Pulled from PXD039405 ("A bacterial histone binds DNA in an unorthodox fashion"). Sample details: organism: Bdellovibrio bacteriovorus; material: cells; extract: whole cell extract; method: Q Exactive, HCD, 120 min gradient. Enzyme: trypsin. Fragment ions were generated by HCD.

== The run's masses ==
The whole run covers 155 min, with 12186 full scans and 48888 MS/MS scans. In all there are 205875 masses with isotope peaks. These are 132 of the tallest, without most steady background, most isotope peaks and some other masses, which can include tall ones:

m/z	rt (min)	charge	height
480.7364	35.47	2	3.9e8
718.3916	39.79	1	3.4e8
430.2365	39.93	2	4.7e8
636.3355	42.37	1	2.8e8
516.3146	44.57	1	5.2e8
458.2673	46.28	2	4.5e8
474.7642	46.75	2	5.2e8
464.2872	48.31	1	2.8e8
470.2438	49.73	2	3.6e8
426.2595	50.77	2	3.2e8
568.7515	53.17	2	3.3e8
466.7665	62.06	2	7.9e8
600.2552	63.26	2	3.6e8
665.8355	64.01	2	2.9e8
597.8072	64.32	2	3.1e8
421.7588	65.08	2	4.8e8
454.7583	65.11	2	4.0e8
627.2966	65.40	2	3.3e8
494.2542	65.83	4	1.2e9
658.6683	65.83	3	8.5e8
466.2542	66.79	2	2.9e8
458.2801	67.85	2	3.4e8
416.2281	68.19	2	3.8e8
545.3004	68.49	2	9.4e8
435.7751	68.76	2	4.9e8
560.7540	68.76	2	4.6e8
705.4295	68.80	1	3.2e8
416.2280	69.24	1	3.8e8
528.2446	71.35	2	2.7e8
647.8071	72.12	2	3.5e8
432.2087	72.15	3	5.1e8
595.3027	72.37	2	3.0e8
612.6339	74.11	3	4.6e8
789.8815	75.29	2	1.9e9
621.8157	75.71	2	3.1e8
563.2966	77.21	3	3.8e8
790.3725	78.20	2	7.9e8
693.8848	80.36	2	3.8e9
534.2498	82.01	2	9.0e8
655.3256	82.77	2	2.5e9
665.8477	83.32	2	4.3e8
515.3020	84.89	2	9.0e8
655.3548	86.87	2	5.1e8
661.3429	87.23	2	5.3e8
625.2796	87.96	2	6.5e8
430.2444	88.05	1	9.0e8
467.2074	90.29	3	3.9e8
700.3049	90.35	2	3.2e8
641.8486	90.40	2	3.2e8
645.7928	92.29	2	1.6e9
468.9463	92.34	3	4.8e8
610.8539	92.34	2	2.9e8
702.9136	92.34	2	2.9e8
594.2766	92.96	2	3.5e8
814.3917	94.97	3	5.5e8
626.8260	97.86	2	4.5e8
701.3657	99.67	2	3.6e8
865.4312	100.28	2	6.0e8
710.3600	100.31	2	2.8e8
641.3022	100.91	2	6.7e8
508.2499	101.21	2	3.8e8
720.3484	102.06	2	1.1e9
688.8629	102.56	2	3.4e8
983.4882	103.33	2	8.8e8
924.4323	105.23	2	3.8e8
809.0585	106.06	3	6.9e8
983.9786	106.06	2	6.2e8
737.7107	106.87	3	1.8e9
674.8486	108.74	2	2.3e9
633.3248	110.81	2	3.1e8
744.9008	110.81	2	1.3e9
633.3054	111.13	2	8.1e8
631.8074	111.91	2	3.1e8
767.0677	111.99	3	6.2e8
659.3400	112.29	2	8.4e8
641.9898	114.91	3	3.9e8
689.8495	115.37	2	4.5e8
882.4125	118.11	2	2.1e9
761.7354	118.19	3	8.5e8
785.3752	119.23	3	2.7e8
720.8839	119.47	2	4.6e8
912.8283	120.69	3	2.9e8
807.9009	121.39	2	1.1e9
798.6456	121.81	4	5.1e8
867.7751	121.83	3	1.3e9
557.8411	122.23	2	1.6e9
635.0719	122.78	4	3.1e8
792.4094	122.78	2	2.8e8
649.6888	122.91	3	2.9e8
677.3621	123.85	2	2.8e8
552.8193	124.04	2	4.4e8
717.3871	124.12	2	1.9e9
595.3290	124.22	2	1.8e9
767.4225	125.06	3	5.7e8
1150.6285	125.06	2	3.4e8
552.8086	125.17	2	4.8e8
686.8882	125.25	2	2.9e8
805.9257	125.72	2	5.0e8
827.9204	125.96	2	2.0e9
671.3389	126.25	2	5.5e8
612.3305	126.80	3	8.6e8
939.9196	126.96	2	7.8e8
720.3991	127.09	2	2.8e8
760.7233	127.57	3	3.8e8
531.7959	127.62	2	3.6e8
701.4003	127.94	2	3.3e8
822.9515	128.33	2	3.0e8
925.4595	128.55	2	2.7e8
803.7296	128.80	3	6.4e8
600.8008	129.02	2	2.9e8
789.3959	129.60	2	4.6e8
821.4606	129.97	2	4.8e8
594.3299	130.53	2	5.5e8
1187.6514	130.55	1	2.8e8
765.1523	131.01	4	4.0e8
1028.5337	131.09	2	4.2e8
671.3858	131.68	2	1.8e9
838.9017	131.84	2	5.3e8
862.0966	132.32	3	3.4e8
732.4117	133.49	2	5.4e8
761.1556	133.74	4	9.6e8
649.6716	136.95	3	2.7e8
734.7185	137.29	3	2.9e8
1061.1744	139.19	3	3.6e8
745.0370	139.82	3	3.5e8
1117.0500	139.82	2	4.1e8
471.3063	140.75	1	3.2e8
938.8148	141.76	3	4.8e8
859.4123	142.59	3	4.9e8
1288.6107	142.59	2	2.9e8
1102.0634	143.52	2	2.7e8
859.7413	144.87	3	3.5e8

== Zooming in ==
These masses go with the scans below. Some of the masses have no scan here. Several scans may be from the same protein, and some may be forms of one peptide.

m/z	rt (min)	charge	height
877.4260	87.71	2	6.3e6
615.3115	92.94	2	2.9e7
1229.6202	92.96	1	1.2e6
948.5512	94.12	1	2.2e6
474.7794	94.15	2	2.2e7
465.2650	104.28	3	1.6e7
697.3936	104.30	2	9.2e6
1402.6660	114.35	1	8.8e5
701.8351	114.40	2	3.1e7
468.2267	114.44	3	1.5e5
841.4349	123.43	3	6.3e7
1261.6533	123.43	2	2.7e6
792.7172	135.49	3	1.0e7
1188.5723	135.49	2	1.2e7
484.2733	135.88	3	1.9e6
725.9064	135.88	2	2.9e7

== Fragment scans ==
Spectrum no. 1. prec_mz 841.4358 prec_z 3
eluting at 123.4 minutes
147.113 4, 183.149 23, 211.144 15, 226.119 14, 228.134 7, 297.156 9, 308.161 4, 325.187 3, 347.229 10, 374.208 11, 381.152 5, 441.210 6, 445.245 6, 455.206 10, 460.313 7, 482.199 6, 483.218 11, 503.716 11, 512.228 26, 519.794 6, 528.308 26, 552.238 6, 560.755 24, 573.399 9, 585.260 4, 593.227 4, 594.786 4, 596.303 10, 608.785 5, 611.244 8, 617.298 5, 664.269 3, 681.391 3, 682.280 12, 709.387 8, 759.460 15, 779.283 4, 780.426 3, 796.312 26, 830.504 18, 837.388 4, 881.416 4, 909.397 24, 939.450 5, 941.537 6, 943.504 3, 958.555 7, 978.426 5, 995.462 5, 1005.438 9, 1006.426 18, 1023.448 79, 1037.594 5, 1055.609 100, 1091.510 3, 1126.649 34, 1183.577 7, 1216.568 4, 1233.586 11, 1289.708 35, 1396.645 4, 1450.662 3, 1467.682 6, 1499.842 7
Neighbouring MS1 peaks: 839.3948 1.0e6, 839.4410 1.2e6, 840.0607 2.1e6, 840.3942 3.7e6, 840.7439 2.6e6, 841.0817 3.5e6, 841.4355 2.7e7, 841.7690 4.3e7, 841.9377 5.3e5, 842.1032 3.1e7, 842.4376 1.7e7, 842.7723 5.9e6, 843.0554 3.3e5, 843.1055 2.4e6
Identified fragments: y1 at 147.113, y3 at 347.229, y4 at 460.313, y5 at 573.399, y7 at 759.460, y8 at 830.504, y9 at 958.555, y10 at 1055.609, y10^2 at 528.308, y11 at 1126.649, y12 at 1289.708, y14 at 1499.842, b4 at 381.152, b5 at 482.199, b6 at 611.244, b7 at 682.280, b9 at 909.397, b9^2 at 455.206, b10 at 1023.448, b10^2 at 512.228, b11^2 at 560.755, b12 at 1233.586, b12^2 at 617.298, b13 at 1396.645, b14 at 1467.682, y9-17 at 941.537, y10-18 at 1037.594, y10-17^2 at 519.794, b6-18 at 593.227, b7-18 at 664.269, b10-18 at 1005.438, b10-17 at 1006.426, b10-17^2 at 503.716, b11-17^2 at 552.238, b12-17 at 1216.568, b12-17^2 at 608.785, b14-17 at 1450.662, a9 at 881.416, internal PL-28 at 183.149, internal PL at 211.144, internal PQ at 226.119, internal NL at 228.134, internal APQ at 297.156, internal LNP at 325.187, internal PLY at 374.208, internal PLYA at 445.245, internal PQAGE at 483.218, internal PQAGEL at 596.303
Call: ADGHTEANLNPLYAPQAGELLSLK (confidence 0.99)

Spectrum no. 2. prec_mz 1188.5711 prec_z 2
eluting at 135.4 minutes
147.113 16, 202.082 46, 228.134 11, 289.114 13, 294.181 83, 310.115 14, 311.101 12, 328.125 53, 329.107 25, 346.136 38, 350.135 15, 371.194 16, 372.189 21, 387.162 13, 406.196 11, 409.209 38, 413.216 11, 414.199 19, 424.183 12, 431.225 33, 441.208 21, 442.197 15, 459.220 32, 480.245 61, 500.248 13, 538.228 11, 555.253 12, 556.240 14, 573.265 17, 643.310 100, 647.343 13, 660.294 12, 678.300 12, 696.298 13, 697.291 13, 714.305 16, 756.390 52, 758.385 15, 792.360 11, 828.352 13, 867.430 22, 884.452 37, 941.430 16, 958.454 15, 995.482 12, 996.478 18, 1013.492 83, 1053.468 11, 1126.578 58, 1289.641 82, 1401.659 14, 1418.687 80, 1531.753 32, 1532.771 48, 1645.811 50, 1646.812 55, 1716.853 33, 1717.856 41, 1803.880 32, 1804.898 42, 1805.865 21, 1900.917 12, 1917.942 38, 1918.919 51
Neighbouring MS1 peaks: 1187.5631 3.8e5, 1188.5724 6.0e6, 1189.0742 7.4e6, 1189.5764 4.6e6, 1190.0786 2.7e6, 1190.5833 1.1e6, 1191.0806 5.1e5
Identified fragments: y1 at 147.113, y2 at 294.181, y3 at 409.209, y4 at 480.245, y5 at 643.310, y6 at 756.390, y7 at 884.452, y8 at 1013.492, y9 at 1126.578, y10 at 1289.641, y11 at 1418.687, y13 at 1645.811, y14 at 1716.853, y15 at 1803.880, b2 at 202.082, b3 at 289.114, b4 at 346.136, b5 at 459.220, b6 at 573.265, b7 at 660.294, b10 at 958.454, y7-17 at 867.430, y8-18 at 995.482, y11-17 at 1401.659, b4-18 at 328.125, b4-17 at 329.107, b5-18 at 441.208, b5-17 at 442.197, b6-18 at 555.253, b6-17 at 556.240, b8-17 at 714.305, b9-17 at 828.352, b10-17 at 941.430, a5 at 431.225, internal IN at 228.134, internal YAD at 350.135, internal IEQ at 371.194, internal NSGI at 372.189, internal NSAN at 387.162, internal LEY at 406.196, y13 M+1 at 1646.812, y14 M+1 at 1717.856, y15 M+1 at 1804.898
Call: SNSGINSANLEYIEQLYADFK (confidence 0.99)

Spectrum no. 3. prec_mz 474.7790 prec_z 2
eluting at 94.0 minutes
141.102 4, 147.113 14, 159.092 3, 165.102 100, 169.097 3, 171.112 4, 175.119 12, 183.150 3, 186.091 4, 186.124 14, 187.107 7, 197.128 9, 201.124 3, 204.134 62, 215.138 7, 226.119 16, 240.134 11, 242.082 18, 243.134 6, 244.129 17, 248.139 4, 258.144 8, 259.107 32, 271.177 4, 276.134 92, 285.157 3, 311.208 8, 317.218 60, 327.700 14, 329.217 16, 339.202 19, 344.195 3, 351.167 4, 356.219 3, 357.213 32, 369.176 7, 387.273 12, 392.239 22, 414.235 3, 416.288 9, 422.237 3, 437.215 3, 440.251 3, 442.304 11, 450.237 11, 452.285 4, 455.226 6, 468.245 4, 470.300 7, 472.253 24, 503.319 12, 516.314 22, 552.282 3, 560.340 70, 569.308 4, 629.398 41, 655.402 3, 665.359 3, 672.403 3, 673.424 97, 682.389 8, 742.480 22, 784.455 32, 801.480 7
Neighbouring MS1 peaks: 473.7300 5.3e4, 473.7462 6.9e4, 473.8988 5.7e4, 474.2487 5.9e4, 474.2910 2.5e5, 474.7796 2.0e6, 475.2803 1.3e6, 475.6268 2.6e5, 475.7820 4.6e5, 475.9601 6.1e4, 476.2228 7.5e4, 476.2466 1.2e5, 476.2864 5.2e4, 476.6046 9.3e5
Identified fragments: y1 at 147.113, y2 at 204.134, y3 at 317.218, y4 at 416.288, y5 at 503.319, y6 at 560.340, y7 at 673.424, y8 at 801.480, b2 at 276.134, y2-18 at 186.124, y2-17 at 187.107, y8-17 at 784.455, y8-18^2 at 392.239, b2-17 at 259.107, a2 at 248.139, internal IG at 171.112, internal GSV-18 at 226.119, internal IGS-18 at 240.134, internal GSV at 244.129, internal IGS at 258.144, internal IGSV at 357.213
Call: FQIGSVIGK (confidence 0.99)

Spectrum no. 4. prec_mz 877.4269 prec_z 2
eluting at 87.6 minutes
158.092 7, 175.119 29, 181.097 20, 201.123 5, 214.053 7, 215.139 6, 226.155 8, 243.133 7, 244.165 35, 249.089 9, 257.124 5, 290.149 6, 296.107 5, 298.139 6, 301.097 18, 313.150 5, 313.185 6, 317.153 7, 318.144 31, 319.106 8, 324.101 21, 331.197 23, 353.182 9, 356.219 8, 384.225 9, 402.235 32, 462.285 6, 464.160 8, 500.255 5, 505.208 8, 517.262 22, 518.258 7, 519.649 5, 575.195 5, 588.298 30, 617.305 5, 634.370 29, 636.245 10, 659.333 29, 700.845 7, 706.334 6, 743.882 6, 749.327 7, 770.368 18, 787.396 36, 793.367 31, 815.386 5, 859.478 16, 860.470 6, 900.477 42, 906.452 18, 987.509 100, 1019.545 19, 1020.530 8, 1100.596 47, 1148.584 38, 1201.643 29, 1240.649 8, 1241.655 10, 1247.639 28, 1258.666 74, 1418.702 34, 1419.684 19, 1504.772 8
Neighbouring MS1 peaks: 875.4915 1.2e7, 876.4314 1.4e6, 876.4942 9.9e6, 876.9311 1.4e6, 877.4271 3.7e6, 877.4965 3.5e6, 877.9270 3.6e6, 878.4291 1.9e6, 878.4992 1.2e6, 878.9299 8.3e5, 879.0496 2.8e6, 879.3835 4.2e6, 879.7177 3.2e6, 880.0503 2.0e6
Identified fragments: y2 at 244.165, y3 at 331.197, y4 at 402.235, y5 at 517.262, y6 at 588.298, y7 at 659.333, y8 at 787.396, y9 at 900.477, y10 at 987.509, y11 at 1100.596, y12 at 1201.643, y13 at 1258.666, y14 at 1418.702, y2-18 at 226.155, y3-18 at 313.185, y4-18 at 384.225, y8-17 at 770.368, y13-18 at 1240.649, y14-18^2 at 700.845, b3-18 at 318.144, b6-18 at 636.245, b7-18 at 749.327, internal LS at 201.123, internal TL at 215.139, internal YC[+57.0215]-28 at 296.107, internal C[+57.0215]GT-18 at 301.097, internal C[+57.0215]GT at 319.106, internal YC[+57.0215] at 324.101, y13-18 M+1 at 1241.655
Call: ATYC[+57.0215]GTLSLQAADASPK (confidence 0.99)

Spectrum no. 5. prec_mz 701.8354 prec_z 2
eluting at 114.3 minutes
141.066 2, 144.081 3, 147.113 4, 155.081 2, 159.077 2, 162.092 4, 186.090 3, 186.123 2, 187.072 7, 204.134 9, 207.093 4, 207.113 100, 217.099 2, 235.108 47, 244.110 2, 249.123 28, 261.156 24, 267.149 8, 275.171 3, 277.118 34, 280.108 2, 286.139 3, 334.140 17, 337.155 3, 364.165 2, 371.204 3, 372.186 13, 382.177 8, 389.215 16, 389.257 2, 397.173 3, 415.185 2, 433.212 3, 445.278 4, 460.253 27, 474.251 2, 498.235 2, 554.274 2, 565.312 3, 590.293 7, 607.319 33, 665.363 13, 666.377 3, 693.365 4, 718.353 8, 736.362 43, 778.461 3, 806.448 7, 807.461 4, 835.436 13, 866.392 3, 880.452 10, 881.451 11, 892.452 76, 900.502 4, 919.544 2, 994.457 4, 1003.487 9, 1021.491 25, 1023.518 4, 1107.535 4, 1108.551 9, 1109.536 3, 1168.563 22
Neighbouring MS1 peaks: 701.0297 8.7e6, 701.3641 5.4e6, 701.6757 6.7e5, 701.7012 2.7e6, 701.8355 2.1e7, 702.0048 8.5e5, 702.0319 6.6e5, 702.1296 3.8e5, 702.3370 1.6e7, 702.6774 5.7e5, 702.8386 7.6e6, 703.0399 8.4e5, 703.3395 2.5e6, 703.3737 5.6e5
Identified fragments: y1 at 147.113, y2 at 204.134, y3 at 261.156, y4 at 389.215, y5 at 460.253, y6 at 607.319, y7 at 736.362, y8 at 835.436, y9 at 892.452, y10 at 1021.491, y11 at 1168.563, b2 at 235.108, b3 at 382.177, y2-18 at 186.123, y4-18 at 371.204, y4-17 at 372.186, y6-17 at 590.293, y7-18 at 718.353, y10-18 at 1003.487, b2-18 at 217.099, b3-18 at 364.165, a2 at 207.113, internal EG-28 at 159.077, internal EG at 187.072, internal FE-28 at 249.123, internal FE at 277.118, internal EGV at 286.139, internal FEG at 334.140, internal EGVE at 415.185
Call: SFFEGVEFAQGGK (confidence 0.99)

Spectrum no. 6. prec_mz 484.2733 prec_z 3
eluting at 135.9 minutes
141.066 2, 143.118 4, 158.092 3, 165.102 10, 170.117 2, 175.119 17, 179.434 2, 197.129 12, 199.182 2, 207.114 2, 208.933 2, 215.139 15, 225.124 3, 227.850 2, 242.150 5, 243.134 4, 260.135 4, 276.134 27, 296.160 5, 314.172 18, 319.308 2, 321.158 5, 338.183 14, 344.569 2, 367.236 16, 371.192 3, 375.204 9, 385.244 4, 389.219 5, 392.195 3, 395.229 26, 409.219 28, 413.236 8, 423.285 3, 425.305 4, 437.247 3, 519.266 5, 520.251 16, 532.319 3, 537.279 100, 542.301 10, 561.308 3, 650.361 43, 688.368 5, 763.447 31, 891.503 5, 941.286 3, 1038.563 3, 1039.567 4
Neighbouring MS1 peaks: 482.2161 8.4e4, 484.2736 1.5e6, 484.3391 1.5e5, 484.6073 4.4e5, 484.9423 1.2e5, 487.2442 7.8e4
Identified fragments: y1 at 175.119, y2 at 338.183, y3 at 409.219, y4 at 537.279, y5 at 650.361, y6 at 763.447, y7 at 891.503, y8 at 1038.563, b2 at 243.134, b3 at 314.172, b4 at 413.236, b6 at 688.368, y1-17 at 158.092, y2-17 at 321.158, y3-17 at 392.195, y4-18 at 519.266, y4-17 at 520.251, b2-18 at 225.124, b3-18 at 296.160, b4-18 at 395.229, b5-18 at 542.301, a2 at 215.139, a4 at 385.244, internal QL at 242.150, internal FQ at 276.134, internal VFQ at 375.204, internal FQL at 389.219, y8 M+1 at 1039.567
Call: ELAVFQLIQAYR (confidence 0.99)

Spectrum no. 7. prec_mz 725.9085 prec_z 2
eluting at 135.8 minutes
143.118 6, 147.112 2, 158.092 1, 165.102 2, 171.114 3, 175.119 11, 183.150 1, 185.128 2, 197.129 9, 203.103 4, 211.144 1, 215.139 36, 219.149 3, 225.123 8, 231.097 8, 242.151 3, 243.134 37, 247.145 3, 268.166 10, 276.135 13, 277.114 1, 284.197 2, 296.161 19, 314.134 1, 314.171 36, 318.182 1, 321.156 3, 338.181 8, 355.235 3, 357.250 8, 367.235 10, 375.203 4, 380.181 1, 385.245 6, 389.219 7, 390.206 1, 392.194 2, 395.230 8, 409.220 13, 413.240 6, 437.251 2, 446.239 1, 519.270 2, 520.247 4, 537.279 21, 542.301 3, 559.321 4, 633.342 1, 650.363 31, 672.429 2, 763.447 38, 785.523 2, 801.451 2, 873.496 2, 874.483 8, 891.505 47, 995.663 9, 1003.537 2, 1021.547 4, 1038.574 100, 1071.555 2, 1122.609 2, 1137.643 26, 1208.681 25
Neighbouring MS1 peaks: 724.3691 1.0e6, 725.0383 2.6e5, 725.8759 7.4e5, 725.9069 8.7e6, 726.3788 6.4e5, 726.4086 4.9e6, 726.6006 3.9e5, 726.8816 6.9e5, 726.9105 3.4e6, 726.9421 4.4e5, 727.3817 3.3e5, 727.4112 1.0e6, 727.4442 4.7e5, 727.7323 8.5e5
The same neutral mass as scan 6, in a different charge state and at about the same time. Recurring here: scan 6's y1, y2, y3, y4, y5, y6, y7 and y8.
Identified fragments: y1 at 175.119, y2 at 338.181, y3 at 409.220, y4 at 537.279, y5 at 650.363, y6 at 763.447, y7 at 891.505, y8 at 1038.574, y9 at 1137.643, y10 at 1208.681, b2 at 243.134, b3 at 314.171, b4 at 413.240, b7 at 801.451, y1-17 at 158.092, y2-17 at 321.156, y3-17 at 392.194, y4-18 at 519.270, y4-17 at 520.247, y5-17 at 633.342, y7-17 at 874.483, y8-17 at 1021.547, b2-18 at 225.123, b3-18 at 296.161, b4-18 at 395.230, b5-18 at 542.301, a2 at 215.139, a4 at 385.245, internal AV-28 at 143.118, internal AV at 171.114, internal LA at 185.128, internal VF-28 at 219.149, internal QL at 242.151, internal VF at 247.145, internal FQ at 276.135, internal LAV at 284.197, internal AVF at 318.182, internal QLI at 355.235, internal VFQ at 375.203, internal FQL at 389.219, internal AVFQ at 446.239
Call: ELAVFQLIQAYR (confidence 0.99)

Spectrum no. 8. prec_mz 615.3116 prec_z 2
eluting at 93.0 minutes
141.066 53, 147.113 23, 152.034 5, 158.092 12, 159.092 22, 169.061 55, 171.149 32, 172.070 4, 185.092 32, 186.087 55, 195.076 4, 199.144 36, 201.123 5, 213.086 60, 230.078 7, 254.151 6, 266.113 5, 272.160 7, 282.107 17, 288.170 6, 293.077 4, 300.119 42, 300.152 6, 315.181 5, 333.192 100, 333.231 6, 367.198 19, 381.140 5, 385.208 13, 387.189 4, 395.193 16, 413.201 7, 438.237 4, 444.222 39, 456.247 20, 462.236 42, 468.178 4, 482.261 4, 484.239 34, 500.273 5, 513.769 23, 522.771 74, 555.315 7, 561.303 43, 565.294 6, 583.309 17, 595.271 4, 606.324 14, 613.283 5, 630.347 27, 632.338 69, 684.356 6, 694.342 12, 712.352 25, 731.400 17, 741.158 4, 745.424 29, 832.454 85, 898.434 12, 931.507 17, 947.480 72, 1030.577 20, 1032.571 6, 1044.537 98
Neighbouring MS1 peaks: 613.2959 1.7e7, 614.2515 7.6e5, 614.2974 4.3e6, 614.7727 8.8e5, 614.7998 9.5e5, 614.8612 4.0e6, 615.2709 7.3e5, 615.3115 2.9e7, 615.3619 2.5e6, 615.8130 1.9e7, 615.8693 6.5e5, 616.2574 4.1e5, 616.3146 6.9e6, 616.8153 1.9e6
Identified fragments: y1 at 147.113, y2 at 333.192, y3 at 462.236, y4 at 561.303, y5 at 632.338, y6 at 745.424, y7 at 832.454, y8 at 947.480, y9 at 1044.537, y9^2 at 522.771, b2 at 186.087, y2-18 at 315.181, y3-18 at 444.222, y9-18^2 at 513.769, b2-17 at 169.061, b3-17 at 266.113, b4-17 at 381.140, a2 at 158.092, internal PD-28 at 185.092, internal SL at 201.123, internal PD at 213.086, internal SLA-18 at 254.151, internal SLA at 272.160, internal PDS-18 at 282.107, internal PDS at 300.119, internal DSLA at 387.189, internal PDSL at 413.201, internal PDSLA at 484.239, internal PDSLAV at 583.309, imm. W at 159.092
Call: ANPDSLAVEWK (confidence 0.99)

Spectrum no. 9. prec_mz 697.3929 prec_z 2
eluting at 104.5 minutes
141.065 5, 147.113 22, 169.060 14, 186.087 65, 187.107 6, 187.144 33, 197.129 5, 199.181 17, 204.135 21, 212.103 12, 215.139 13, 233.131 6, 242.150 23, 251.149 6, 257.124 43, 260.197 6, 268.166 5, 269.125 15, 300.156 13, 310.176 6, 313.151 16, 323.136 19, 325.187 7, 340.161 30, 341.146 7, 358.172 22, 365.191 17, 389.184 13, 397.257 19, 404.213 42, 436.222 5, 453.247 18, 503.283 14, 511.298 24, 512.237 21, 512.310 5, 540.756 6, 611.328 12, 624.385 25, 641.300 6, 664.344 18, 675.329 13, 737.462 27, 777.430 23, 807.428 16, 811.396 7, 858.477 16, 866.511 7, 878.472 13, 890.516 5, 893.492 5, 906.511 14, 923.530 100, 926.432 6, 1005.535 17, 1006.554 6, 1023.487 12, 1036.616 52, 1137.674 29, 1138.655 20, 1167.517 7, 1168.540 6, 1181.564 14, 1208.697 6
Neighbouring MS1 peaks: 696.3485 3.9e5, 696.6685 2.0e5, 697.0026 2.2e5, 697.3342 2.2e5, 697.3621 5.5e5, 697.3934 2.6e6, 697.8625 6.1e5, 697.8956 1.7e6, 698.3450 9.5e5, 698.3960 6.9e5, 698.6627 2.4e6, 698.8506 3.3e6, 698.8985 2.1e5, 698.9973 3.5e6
Identified fragments: y1 at 147.113, y2 at 260.197, y3 at 397.257, y4 at 511.298, y5 at 624.385, y6 at 737.462, y7 at 866.511, y8 at 923.530, y9 at 1036.616, y11 at 1208.697, b2 at 186.087, b3 at 257.124, b4 at 358.172, y8-17 at 906.511, b2-17 at 169.060, b4-18 at 340.161, b4-17 at 341.146, b5-18 at 453.247, internal TL-28 at 187.144, internal TL-18 at 197.129, internal TL at 215.139, internal HL at 251.149, internal LGE at 300.156, internal INH at 365.191
Call: ANATLGEIINHLK (confidence 0.99)

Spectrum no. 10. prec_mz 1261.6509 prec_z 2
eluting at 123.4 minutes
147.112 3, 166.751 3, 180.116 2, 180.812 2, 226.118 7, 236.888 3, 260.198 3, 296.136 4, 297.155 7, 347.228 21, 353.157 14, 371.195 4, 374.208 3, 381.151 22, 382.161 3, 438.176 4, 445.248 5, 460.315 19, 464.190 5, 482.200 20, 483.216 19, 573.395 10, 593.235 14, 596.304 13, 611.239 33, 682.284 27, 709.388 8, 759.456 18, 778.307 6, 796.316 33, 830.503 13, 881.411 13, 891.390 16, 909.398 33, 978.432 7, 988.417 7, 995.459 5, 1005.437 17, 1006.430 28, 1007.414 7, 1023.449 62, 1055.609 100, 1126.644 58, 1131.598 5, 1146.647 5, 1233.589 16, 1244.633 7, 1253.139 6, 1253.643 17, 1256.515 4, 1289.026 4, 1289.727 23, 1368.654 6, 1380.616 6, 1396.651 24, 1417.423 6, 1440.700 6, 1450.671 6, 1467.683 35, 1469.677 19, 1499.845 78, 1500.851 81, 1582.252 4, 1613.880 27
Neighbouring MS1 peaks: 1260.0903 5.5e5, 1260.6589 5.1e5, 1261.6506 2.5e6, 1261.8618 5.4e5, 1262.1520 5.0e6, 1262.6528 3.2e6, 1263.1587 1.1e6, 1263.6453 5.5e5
Same neutral mass as scan 1, in a different charge state and at about the same time. Recurring here: scan 1's y4, y5, y7, y8, y10, y11, y12 and y14.
Identified fragments: y1 at 147.112, y2 at 260.198, y3 at 347.228, y4 at 460.315, y5 at 573.395, y7 at 759.456, y8 at 830.503, y10 at 1055.609, y11 at 1126.644, y12 at 1289.727, y14 at 1499.845, y15 at 1613.880, b4 at 381.151, b5 at 482.200, b6 at 611.239, b7 at 682.284, b8 at 796.316, b9 at 909.398, b10 at 1023.449, b12 at 1233.589, b13 at 1396.651, b14 at 1467.683, y21-17^2 at 1131.598, b5-18 at 464.190, b6-18 at 593.235, b8-18 at 778.307, b9-18 at 891.390, b10-18 at 1005.437, b10-17 at 1006.430, b14-17 at 1450.671, a4 at 353.157, a9 at 881.411, a10 at 995.459, a13 at 1368.654, p-17^2 at 1253.139, internal PQ at 226.118, internal GHT at 296.136, internal APQ at 297.155, internal AGEL at 371.195, internal PLY at 374.208, internal PQAGE at 483.216, internal PQAGEL at 596.304, p-17^2 M+1 at 1253.643, y14 M+1 at 1500.851
Call: ADGHTEANLNPLYAPQAGELLSLK (confidence 0.99)

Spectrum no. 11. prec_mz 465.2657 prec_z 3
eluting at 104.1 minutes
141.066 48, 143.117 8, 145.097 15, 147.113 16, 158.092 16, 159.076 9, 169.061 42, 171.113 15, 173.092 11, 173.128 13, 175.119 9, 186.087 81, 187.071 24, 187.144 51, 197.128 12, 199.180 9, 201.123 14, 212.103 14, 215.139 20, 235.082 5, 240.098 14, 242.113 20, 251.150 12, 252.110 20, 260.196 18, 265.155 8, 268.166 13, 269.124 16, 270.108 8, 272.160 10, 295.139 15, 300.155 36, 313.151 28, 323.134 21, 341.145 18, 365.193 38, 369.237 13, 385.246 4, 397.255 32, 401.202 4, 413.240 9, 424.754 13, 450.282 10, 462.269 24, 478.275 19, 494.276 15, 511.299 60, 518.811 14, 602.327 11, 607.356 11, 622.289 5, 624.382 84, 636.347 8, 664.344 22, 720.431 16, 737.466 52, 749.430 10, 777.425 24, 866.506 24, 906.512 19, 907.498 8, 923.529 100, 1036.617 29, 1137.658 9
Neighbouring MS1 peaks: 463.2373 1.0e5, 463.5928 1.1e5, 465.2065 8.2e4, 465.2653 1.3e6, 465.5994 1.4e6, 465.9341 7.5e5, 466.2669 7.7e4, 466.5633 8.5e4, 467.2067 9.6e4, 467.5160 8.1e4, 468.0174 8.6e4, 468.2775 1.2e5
Same neutral mass as scan 9, at another charge and at about the same time. Recurring here: scan 9's y2, y3, y4, y5, y6, y7, y8 and y9.
Identified fragments: y1 at 147.113, y2 at 260.196, y3 at 397.255, y4 at 511.299, y5 at 624.382, y6 at 737.466, y6^2 at 369.237, y7 at 866.506, y8 at 923.529, y8^2 at 462.269, y9 at 1036.617, y9^2 at 518.811, y10 at 1137.658, b2 at 186.087, y4-17 at 494.276, y5-17 at 607.356, y7-18^2 at 424.754, y8-17 at 906.512, b2-17 at 169.061, b3-17 at 240.098, b4-17 at 341.145, a2 at 158.092, internal LG-28 at 143.117, internal AT-28 at 145.097, internal GE-28 at 159.076, internal LG at 171.113, internal AT at 173.092, internal GE at 187.071, internal TL-28 at 187.144, internal TL-18 at 197.128, internal TL at 215.139, internal HL at 251.150, internal NH at 252.110, internal TLG at 272.160, internal LGE at 300.155, internal INH at 365.193, internal TLGE at 401.202, internal LGEI at 413.240, internal IINH at 478.275
Call: ANATLGEIINHLK (confidence 0.99)

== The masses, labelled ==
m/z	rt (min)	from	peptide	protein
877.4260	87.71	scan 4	ATYC[+57.0215]GTLSLQAADASPK	sucA
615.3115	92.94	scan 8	ANPDSLAVEWK	sucA
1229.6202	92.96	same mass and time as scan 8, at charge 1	ANPDSLAVEWK	sucA
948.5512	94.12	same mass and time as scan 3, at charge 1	FQIGSVIGK	sucA
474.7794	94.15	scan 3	FQIGSVIGK	sucA
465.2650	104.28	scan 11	ANATLGEIINHLK	sucA
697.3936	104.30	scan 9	ANATLGEIINHLK	sucA
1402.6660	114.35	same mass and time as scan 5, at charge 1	SFFEGVEFAQGGK	sucA
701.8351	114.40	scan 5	SFFEGVEFAQGGK	sucA
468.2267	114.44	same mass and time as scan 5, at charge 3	SFFEGVEFAQGGK	sucA
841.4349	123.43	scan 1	ADGHTEANLNPLYAPQAGELLSLK	sucA
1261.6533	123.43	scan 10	ADGHTEANLNPLYAPQAGELLSLK	sucA
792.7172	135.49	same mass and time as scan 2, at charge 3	SNSGINSANLEYIEQLYADFK	sucA
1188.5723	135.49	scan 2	SNSGINSANLEYIEQLYADFK	sucA
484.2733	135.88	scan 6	ELAVFQLIQAYR	sucA
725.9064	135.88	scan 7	ELAVFQLIQAYR	sucA

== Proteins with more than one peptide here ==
- Scans 1, 2, 3, 4, 5, 6, 7, 8, 9, 10 and 11: 8 peptides of oxoglutarate dehydrogenase (succinyl-transferring) (sucA, Q6MJP2). These scans cover residues 2-46, 53-88 and 101-139 of its 901 residues.